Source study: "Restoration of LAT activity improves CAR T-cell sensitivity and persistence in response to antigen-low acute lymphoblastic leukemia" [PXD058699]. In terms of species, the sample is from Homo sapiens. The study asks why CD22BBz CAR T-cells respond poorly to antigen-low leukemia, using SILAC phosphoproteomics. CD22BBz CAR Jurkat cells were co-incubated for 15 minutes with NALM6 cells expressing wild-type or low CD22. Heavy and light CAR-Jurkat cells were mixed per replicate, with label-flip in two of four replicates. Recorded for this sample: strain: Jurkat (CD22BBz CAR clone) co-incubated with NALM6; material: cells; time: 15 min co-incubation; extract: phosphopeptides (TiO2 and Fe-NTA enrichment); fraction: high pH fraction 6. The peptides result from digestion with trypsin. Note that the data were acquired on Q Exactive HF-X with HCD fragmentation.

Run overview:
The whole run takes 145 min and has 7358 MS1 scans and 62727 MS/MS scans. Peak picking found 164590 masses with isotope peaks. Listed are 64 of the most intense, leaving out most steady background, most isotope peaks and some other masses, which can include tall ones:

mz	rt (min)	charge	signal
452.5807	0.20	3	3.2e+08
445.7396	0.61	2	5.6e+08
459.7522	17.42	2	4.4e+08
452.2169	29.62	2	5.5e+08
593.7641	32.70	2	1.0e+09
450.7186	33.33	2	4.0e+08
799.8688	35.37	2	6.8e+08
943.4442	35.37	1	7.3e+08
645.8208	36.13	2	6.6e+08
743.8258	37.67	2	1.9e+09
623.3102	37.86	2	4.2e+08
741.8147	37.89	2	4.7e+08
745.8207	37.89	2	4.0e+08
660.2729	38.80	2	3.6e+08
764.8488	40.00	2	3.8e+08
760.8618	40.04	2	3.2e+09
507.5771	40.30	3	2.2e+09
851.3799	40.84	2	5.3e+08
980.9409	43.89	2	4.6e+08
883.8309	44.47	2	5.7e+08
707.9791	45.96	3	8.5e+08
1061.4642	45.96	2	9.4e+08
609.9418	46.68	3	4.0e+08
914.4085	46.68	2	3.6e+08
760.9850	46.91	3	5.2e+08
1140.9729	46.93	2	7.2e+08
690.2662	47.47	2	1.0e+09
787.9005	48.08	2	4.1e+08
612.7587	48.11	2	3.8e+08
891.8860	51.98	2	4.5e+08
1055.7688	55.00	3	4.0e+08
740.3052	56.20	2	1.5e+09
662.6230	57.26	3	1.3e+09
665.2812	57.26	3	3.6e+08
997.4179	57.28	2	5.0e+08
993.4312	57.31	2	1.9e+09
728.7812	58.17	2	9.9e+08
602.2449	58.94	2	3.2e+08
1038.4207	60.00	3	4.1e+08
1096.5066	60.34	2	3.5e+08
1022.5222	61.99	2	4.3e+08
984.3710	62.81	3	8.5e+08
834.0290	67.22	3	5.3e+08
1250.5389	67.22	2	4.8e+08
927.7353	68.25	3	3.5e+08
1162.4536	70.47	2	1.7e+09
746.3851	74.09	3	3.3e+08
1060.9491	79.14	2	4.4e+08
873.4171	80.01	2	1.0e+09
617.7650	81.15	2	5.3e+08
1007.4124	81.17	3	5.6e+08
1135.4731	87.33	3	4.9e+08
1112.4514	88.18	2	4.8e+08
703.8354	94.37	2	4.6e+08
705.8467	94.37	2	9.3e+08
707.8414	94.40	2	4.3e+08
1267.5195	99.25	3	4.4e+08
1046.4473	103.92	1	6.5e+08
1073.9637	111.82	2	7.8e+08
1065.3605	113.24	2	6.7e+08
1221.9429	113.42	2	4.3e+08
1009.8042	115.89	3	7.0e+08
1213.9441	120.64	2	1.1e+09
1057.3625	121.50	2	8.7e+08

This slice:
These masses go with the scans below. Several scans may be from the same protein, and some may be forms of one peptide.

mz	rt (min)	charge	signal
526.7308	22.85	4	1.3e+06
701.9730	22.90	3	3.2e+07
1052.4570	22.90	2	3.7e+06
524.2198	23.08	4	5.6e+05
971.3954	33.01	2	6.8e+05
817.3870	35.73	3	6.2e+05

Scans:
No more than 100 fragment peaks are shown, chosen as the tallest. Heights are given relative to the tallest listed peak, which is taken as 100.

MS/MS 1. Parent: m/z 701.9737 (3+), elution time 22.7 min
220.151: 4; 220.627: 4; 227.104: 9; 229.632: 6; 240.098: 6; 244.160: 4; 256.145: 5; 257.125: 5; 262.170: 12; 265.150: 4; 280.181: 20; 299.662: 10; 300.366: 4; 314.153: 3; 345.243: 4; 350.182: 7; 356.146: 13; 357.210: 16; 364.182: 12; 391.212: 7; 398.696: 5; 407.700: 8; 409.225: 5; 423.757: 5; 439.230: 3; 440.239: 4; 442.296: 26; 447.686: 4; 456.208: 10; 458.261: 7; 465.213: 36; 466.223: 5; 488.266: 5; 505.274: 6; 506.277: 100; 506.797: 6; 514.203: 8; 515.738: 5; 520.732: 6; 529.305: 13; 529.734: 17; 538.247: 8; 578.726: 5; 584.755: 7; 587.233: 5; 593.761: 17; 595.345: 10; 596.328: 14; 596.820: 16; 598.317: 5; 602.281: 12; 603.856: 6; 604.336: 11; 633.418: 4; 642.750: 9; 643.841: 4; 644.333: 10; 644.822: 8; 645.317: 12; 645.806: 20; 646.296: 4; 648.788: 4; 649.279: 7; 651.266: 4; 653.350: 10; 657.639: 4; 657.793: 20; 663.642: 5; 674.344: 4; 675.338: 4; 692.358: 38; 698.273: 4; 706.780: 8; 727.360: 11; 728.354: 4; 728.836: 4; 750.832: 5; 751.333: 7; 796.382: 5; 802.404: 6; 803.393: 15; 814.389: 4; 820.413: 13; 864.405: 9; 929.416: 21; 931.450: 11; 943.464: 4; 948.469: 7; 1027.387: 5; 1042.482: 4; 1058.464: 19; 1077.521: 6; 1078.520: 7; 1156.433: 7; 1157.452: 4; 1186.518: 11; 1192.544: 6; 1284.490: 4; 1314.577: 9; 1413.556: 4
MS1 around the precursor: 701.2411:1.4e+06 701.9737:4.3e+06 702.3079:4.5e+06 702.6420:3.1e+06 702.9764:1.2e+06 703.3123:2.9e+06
Fragment ions:
280.18: y2 +EK[Label:2H(4)]
409.23: y3 +E
506.28: y4 +P
692.36: y5 +W
820.41: y6 +Q
948.47: y7 +Q
1077.52: y8 +E
1192.54: y9 +D
220.15: b2 +R[Label:13C(6)]G
357.21: b3 +H
458.26: b4 +T
229.63: b4 2+
265.15: b5 2+ +A
1027.39: b9
514.20: b9 2+
1156.43: b10 +E
578.73: b10 2+
1284.49: b11 +Q
642.75: b11 2+
706.78: b12 2+ +Q
262.17: y2-H2O
391.21: y3-H2O
488.27: y4-H2O
674.34: y5-H2O
675.34: y5-NH3
802.40: y6-H2O
803.39: y6-NH3
931.45: y7-NH3
466.22: y7-NH3 2+
440.24: b4-H2O
220.63: b4-H2O 2+
256.15: b5-H2O 2+
598.32: b6-H3PO4
299.66: b6-H3PO4 2+
727.36: b7-H3PO4
364.18: b7-H3PO4 2+
814.39: b8-H3PO4
407.70: b8-H3PO4 2+
447.69: b8-H2O 2+
929.42: b9-H3PO4
465.21: b9-H3PO4 2+
1058.46: b10-H3PO4
529.73: b10-H3PO4 2+
1186.52: b11-H3PO4
593.76: b11-H3PO4 2+
1314.58: b12-H3PO4
657.79: b12-H3PO4 2+
698.27: b12-NH3 2+
750.83: b13-H3PO4 2+
227.10: internal PE
257.13: internal QQ
356.15: internal PEE
751.33: b13-H3PO4 2+ M+1
1078.52: y8 M+1
First choice: R[Label:13C(6)]GHTAS[Phospho]ESDEQQWPEEK[Label:2H(4)] [90%] or R[Label:13C(6)]GHT[Phospho]ASESDEQQWPEEK[Label:2H(4)] [5%]
Protein: Sister chromatid cohesion protein PDS5 homolog B (PDS5B, Q9NTI5)

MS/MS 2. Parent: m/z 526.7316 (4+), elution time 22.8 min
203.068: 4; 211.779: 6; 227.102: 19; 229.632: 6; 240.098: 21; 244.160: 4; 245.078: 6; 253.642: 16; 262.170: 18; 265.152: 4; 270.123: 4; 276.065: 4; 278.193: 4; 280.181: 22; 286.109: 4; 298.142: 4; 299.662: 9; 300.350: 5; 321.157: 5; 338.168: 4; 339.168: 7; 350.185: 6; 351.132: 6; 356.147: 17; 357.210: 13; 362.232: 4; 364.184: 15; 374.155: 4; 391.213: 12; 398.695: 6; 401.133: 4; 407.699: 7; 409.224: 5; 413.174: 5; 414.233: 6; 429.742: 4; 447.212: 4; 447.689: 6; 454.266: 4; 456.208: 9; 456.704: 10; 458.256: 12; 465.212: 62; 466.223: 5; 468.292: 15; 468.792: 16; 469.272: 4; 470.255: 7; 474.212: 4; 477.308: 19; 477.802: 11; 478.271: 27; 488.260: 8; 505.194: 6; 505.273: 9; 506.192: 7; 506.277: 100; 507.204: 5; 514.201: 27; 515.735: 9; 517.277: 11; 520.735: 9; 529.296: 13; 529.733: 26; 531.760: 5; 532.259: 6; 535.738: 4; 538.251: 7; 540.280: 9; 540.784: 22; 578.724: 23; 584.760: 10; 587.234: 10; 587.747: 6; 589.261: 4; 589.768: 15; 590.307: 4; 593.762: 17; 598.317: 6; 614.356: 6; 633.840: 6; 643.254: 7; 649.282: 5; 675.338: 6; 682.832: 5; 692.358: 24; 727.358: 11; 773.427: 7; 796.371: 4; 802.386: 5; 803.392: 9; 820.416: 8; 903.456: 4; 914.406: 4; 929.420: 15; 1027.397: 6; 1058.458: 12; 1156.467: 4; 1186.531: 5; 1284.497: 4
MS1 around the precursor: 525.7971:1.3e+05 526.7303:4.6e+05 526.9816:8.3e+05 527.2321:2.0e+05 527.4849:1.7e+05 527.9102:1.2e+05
Same neutral mass as scan 1, in a different charge state and at about the same time. The peaks in common include that scan's b9 2+, b10 2+, b11, y2, y3, y4, y5 and y6.
Fragment ions:
280.18: y2 +EK[Label:2H(4)]
409.22: y3 +E
506.28: y4 +P
253.64: y4 2+
692.36: y5 +W
820.42: y6 +Q
357.21: b3 +R[Label:13C(6)]GH
458.26: b4 +T
229.63: b4 2+
529.30: b5 +A
265.15: b5 2+
413.17: b7 2+ +S[Phospho]E
1027.40: b9 +SD
514.20: b9 2+
578.72: b10 2+ +E
1284.50: b11 +Q
262.17: y2-H2O
391.21: y3-H2O
338.17: y5-NH3 2+
803.39: y6-NH3
466.22: y7-NH3 2+
598.32: b6-H3PO4
299.66: b6-H3PO4 2+
727.36: b7-H3PO4
364.18: b7-H3PO4 2+
407.70: b8-H3PO4 2+
929.42: b9-H3PO4
465.21: b9-H3PO4 2+
505.19: b9-H2O 2+
1058.46: b10-H3PO4
529.73: b10-H3PO4 2+
1186.53: b11-H3PO4
593.76: b11-H3PO4 2+
203.07: internal SD
227.10: internal PE
245.08: internal DE
356.15: internal PEE
First choice: R[Label:13C(6)]GHTAS[Phospho]ESDEQQWPEEK[Label:2H(4)] [99%]
Protein: Sister chromatid cohesion protein PDS5 homolog B (PDS5B, Q9NTI5)

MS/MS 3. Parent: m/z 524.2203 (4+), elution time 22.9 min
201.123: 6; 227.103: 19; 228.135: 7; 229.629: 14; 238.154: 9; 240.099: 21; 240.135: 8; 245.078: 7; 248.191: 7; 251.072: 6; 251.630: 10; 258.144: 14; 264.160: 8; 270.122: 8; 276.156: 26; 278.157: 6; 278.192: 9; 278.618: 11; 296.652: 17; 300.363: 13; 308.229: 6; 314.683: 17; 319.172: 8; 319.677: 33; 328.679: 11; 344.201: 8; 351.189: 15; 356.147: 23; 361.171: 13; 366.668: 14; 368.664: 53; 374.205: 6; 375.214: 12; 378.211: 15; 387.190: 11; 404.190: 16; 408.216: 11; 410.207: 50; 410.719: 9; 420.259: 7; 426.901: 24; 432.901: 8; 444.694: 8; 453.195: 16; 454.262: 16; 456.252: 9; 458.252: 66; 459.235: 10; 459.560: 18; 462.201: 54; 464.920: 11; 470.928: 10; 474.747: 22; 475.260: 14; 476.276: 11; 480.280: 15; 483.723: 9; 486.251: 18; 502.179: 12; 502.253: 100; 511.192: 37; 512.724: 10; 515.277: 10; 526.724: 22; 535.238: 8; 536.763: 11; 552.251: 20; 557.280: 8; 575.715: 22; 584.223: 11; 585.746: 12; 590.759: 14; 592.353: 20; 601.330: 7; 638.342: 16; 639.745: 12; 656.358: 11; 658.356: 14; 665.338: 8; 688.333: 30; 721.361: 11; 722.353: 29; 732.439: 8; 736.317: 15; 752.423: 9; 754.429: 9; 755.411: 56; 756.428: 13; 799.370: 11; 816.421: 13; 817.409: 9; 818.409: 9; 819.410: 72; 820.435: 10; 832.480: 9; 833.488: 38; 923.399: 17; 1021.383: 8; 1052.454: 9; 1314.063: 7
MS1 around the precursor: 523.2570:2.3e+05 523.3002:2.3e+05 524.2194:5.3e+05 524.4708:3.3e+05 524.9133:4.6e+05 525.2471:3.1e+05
Fragment ions:
276.16: y2 +EK
502.25: y4 +PE
251.63: y4 2+
688.33: y5 +W
351.19: b3 +RGH
1021.38: b9
511.19: b9 2+
575.72: b10 2+ +E
639.75: b11 2+ +Q
258.14: y2-H2O
387.19: y3-H2O
799.37: y6-NH3
296.65: b6-H3PO4 2+
361.17: b7-H3PO4 2+
923.40: b9-H3PO4
462.20: b9-H3PO4 2+
1052.45: b10-H3PO4
526.72: b10-H3PO4 2+
590.76: b11-H3PO4 2+
356.15: internal PEE
First choice: RGHTAS[Phospho]ESDEQQWPEEK [75%] or RGHT[Phospho]ASESDEQQWPEEK [25%]
Protein: Sister chromatid cohesion protein PDS5 homolog B (PDS5B, Q9NTI5)

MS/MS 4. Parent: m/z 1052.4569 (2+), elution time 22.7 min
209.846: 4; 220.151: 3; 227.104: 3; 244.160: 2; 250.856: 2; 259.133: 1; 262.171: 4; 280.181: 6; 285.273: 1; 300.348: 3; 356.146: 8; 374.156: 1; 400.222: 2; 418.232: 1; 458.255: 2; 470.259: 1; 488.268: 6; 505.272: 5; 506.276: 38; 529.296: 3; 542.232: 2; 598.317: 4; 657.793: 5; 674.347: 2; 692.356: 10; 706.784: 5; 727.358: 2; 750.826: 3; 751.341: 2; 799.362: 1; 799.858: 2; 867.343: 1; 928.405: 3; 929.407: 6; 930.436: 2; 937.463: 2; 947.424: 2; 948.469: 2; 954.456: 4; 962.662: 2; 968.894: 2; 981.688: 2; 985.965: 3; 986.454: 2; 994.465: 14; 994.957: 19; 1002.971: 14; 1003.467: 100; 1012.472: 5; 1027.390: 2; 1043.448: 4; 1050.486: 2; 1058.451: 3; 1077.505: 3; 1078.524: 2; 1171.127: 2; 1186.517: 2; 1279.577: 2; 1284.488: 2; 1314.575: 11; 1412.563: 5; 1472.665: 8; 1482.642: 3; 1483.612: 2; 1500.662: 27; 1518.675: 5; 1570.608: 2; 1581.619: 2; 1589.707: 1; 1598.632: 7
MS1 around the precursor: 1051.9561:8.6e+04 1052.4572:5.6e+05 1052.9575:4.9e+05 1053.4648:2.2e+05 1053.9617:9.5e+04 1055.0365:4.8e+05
The same neutral mass as scan 1, at another charge and at about the same time. The peaks in common include scan 1's b9, b11, b12 2+, y2, y4, y5, y7 and y8.
Fragment ions:
280.18: y2 +EK[Label:2H(4)]
506.28: y4 +PE
692.36: y5 +W
948.47: y7 +QQ
1077.51: y8 +E
1279.58: y10 +SD
220.15: b2 +R[Label:13C(6)]G
458.26: b4 +HT
529.30: b5 +A
1027.39: b9
1284.49: b11 +EQ
1412.56: b12 +Q
706.78: b12 2+
1598.63: b13 +W
262.17: y2-H2O
488.27: y4-H2O
674.35: y5-H2O
598.32: b6-H3PO4
727.36: b7-H3PO4
929.41: b9-H3PO4
1058.45: b10-H3PO4
1186.52: b11-H3PO4
1314.58: b12-H3PO4
657.79: b12-H3PO4 2+
1500.66: b13-H3PO4
1581.62: b13-NH3
750.83: b13-H3PO4 2+
799.36: b14-H3PO4 2+
928.41: b16-H3PO4 2+
968.89: b16-NH3 2+
1003.47: p-H3PO4 2+
1043.45: p-H2O 2+
227.10: internal PE
356.15: internal PEE
799.86: b14-H3PO4 2+ M+1
First choice: R[Label:13C(6)]GHTAS[Phospho]ESDEQQWPEEK[Label:2H(4)] [98%]
Protein: Sister chromatid cohesion protein PDS5 homolog B (PDS5B, Q9NTI5)

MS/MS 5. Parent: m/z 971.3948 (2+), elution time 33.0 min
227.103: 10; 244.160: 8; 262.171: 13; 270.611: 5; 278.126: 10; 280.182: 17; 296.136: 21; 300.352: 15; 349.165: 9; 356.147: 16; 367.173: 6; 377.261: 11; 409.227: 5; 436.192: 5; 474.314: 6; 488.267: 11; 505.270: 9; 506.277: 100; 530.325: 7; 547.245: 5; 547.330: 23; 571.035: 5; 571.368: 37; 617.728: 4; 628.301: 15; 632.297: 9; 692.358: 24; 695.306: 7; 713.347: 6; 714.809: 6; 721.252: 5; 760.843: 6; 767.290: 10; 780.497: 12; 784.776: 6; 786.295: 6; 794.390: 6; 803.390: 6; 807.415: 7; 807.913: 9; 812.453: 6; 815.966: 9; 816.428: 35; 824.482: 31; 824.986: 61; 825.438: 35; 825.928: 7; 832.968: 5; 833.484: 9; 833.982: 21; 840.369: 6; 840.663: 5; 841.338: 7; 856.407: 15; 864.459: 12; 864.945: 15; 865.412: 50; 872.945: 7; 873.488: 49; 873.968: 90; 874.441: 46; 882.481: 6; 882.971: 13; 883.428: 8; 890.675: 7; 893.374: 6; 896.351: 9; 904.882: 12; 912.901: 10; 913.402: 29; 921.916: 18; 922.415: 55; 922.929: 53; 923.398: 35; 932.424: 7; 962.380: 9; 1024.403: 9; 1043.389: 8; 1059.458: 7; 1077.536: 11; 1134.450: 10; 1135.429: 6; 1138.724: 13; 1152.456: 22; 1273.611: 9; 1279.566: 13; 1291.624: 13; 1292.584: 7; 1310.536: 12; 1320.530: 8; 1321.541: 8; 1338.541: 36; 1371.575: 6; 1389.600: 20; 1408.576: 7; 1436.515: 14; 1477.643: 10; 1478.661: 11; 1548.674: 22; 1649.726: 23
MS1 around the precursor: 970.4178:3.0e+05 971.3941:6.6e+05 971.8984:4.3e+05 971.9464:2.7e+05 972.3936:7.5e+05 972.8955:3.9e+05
Compared with scan 2, this peptide measures about 162.12 Da lighter. The peaks in common include scan 2's y2, y3, y4 and y5. Shifted by that mass: that scan's b4 to 296.14 (b3 here), b5 to 367.17 (b4 here).
Fragment ions:
280.18: y2 +EK[Label:2H(4)]
409.23: y3 +E
506.28: y4 +P
692.36: y5 +W
1279.57: y10
296.14: b3 +GHT
367.17: b4 +A
1436.52: b12
767.29: b13 2+ +P
262.17: y2-H2O
488.27: y4-H2O
803.39: y6-NH3
1477.64: y12-H3PO4
1548.67: y13-H3PO4
1649.73: y14-H3PO4
278.13: b3-H2O
349.17: b4-H2O
436.19: b5-H3PO4
896.35: b9-H3PO4
1024.40: b10-H3PO4
1152.46: b11-H3PO4
1338.54: b12-H3PO4
922.42: p-H3PO4 2+
356.15: internal PEE
First choice: GHTAS[Phospho]ESDEQQWPEEK[Label:2H(4)] [85%] or GHTASES[Phospho]DEQQWPEEK[Label:2H(4)] [10%]
Protein: Sister chromatid cohesion protein PDS5 homolog B (PDS5B, Q9NTI5)

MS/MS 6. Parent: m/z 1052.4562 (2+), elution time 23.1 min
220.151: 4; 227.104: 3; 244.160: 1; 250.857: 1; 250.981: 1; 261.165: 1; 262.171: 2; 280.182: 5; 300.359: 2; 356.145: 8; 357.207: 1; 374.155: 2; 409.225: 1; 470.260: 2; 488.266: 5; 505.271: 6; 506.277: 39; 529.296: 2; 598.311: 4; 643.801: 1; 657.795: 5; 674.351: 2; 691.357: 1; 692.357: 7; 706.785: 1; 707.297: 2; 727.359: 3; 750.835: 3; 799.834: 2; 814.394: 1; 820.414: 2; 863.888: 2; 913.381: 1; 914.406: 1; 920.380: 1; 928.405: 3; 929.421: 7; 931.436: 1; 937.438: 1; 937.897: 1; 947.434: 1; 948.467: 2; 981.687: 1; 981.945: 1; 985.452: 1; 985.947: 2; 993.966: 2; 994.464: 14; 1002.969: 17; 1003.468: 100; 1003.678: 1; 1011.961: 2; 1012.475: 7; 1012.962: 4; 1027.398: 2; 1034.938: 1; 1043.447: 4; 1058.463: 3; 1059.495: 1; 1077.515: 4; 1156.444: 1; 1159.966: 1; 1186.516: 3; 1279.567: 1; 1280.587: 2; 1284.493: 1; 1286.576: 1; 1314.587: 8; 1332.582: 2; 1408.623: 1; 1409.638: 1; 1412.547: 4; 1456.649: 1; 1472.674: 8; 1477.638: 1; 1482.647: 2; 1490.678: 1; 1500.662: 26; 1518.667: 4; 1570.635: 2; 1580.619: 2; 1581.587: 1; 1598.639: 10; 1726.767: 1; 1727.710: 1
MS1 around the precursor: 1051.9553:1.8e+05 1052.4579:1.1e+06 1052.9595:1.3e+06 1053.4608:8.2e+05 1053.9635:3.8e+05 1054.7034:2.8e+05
The same neutral mass as scan 2, at another charge and at about the same time. Recurring here: that scan's b5, b9, b11, y2, y3, y4, y5 and y6.
Fragment ions:
280.18: y2 +EK[Label:2H(4)]
409.23: y3 +E
506.28: y4 +P
692.36: y5 +W
820.41: y6 +Q
948.47: y7 +Q
1077.52: y8 +E
1279.57: y10 +SD
1408.62: y11 +E
220.15: b2 +R[Label:13C(6)]G
357.21: b3 +H
529.30: b5 +TA
1027.40: b9
1156.44: b10 +E
1284.49: b11 +Q
1412.55: b12 +Q
706.79: b12 2+
1598.64: b13 +W
799.83: b13 2+
262.17: y2-H2O
488.27: y4-H2O
674.35: y5-H2O
931.44: y7-NH3
1059.50: y8-H2O
1477.64: y12-H3PO4
598.31: b6-H3PO4
727.36: b7-H3PO4
814.39: b8-H3PO4
929.42: b9-H3PO4
1058.46: b10-H3PO4
1186.52: b11-H3PO4
1314.59: b12-H3PO4
657.80: b12-H3PO4 2+
1500.66: b13-H3PO4
1580.62: b13-H2O
750.84: b13-H3PO4 2+
1726.77: b15-H3PO4
863.89: b15-H3PO4 2+
928.41: b16-H3PO4 2+
1570.64: a13
1003.47: p-H3PO4 2+
1043.45: p-H2O 2+
227.10: internal PE
356.15: internal PEE
1409.64: y11 M+1
First choice: R[Label:13C(6)]GHTAS[Phospho]ESDEQQWPEEK[Label:2H(4)] [95%]
Protein: Sister chromatid cohesion protein PDS5 homolog B (PDS5B, Q9NTI5)

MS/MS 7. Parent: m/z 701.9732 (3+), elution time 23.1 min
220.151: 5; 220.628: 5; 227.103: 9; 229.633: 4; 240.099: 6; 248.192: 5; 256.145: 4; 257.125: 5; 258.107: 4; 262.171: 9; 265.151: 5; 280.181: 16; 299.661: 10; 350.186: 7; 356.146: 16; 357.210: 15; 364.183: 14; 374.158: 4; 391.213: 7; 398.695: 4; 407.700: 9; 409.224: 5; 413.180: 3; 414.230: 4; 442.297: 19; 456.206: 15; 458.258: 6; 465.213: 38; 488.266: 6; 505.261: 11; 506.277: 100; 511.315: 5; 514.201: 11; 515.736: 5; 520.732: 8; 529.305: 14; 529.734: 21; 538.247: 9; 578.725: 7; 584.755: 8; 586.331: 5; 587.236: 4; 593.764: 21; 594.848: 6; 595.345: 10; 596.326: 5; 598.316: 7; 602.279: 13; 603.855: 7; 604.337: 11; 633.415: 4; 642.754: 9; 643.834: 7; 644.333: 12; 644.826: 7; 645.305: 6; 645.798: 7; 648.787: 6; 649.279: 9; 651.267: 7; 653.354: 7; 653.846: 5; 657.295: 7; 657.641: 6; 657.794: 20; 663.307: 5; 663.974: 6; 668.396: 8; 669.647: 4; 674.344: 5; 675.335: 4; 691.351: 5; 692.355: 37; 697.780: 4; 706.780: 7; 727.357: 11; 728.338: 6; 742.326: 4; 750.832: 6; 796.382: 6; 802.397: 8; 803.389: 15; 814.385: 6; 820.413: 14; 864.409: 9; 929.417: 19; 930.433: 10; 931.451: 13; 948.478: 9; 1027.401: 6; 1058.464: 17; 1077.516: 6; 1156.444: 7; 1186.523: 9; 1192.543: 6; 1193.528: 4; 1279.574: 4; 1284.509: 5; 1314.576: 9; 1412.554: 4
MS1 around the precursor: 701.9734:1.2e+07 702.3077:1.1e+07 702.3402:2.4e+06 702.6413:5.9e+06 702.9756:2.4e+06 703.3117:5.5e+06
The same neutral mass as scan 6, in a different charge state and at about the same time. The peaks in common include scan 6's y2, y3, y4, y5, y6, y7, y8 and y10.
Fragment ions:
280.18: y2 +EK[Label:2H(4)]
409.22: y3 +E
506.28: y4 +P
692.36: y5 +W
820.41: y6 +Q
948.48: y7 +Q
1077.52: y8 +E
1192.54: y9 +D
1279.57: y10 +S
220.15: b2 +R[Label:13C(6)]G
357.21: b3 +H
458.26: b4 +T
229.63: b4 2+
265.15: b5 2+ +A
1027.40: b9
514.20: b9 2+
1156.44: b10 +E
578.73: b10 2+
1284.51: b11 +Q
642.75: b11 2+
1412.55: b12 +Q
706.78: b12 2+
262.17: y2-H2O
391.21: y3-H2O
488.27: y4-H2O
674.34: y5-H2O
675.34: y5-NH3
802.40: y6-H2O
803.39: y6-NH3
931.45: y7-NH3
220.63: b4-H2O 2+
256.15: b5-H2O 2+
598.32: b6-H3PO4
299.66: b6-H3PO4 2+
727.36: b7-H3PO4
364.18: b7-H3PO4 2+
814.39: b8-H3PO4
407.70: b8-H3PO4 2+
929.42: b9-H3PO4
465.21: b9-H3PO4 2+
1058.46: b10-H3PO4
529.73: b10-H3PO4 2+
1186.52: b11-H3PO4
593.76: b11-H3PO4 2+
1314.58: b12-H3PO4
657.79: b12-H3PO4 2+
697.78: b12-H2O 2+
750.83: b13-H3PO4 2+
227.10: internal PE
240.10: internal EQ-H2O
257.13: internal QQ
258.11: internal EQ
356.15: internal PEE
413.18: internal WPE
First choice: R[Label:13C(6)]GHTAS[Phospho]ESDEQQWPEEK[Label:2H(4)] [98%]
Protein: Sister chromatid cohesion protein PDS5 homolog B (PDS5B, Q9NTI5)

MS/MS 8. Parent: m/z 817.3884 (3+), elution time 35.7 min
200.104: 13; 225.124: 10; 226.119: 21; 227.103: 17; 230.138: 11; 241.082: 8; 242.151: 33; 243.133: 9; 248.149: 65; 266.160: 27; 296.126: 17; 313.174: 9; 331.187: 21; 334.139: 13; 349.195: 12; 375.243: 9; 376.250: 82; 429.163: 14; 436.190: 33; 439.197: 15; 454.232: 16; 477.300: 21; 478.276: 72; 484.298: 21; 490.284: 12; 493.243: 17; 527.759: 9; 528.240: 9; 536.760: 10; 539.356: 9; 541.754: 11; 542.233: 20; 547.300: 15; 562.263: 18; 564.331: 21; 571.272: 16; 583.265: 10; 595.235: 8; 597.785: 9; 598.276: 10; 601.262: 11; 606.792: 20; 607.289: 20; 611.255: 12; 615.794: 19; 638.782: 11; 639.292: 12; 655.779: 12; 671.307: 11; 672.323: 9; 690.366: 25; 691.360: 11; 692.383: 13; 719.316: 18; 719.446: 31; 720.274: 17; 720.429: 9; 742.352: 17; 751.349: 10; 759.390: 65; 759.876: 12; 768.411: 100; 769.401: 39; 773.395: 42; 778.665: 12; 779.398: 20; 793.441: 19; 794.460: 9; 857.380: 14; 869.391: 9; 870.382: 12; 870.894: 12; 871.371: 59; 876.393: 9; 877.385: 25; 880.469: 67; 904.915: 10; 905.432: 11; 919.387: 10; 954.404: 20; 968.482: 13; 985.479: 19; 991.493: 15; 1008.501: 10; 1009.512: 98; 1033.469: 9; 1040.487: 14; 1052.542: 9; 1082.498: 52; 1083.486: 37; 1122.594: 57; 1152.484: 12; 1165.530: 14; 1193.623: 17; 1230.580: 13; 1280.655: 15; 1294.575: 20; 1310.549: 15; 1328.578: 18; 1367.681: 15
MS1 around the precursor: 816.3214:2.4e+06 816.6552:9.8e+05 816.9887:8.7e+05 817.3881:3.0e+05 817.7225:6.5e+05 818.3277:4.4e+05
Fragment ions:
376.25: y3 +PQK[Label:2H(4)]
477.30: y4 +T
564.33: y5 +S
692.38: y6 +Q
793.44: y7 +T
880.47: y8 +S
1009.51: y9 +E
1122.59: y10 +I
1193.62: y11 +A
1280.66: y12 +S
1367.68: y13 +S
200.10: b2 +AQ
490.28: b4 +QR[Label:13C(6)]
690.37: b6 +AE
954.40: b8 +S[Phospho]P
542.23: b9 2+ +E
1328.58: b12 +SSA
547.30: y5-NH3
991.49: y9-H2O
759.39: b7-H3PO4
985.48: b9-H3PO4
493.24: b9-H3PO4 2+
1152.48: b10-H2O
536.76: b10-H3PO4 2+
1230.58: b12-H3PO4
1310.55: b12-H2O
615.79: b12-H3PO4 2+
655.78: b12-H2O 2+
870.89: b16-H2O 2+
871.37: b16-NH3 2+
First choice: AQQR[Label:13C(6)]AES[Phospho]PESSAIESTQSTPQK[Label:2H(4)] [99%]
Protein: Sister chromatid cohesion protein PDS5 homolog B (PDS5B, Q9NTI5)

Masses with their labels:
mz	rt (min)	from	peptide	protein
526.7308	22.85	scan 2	R[Label:13C(6)]GHTAS[Phospho]ESDEQQWPEEK[Label:2H(4)]	PDS5B
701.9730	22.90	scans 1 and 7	R[Label:13C(6)]GHTAS[Phospho]ESDEQQWPEEK[Label:2H(4)]	PDS5B
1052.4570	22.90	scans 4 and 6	R[Label:13C(6)]GHTAS[Phospho]ESDEQQWPEEK[Label:2H(4)]	PDS5B
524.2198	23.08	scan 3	RGHTAS[Phospho]ESDEQQWPEEK (site uncertain)	PDS5B
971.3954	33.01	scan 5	GHTAS[Phospho]ESDEQQWPEEK[Label:2H(4)] (site uncertain)	PDS5B
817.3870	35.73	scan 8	AQQR[Label:13C(6)]AES[Phospho]PESSAIESTQSTPQK[Label:2H(4)]	PDS5B

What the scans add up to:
- Scans 1, 2, 3, 4, 5, 6, 7 and 8: 3 peptides of Sister chromatid cohesion protein PDS5 homolog B (PDS5B, Q9NTI5). These scans cover residues 1252-1268 and 1352-1373 of its 1447 residues.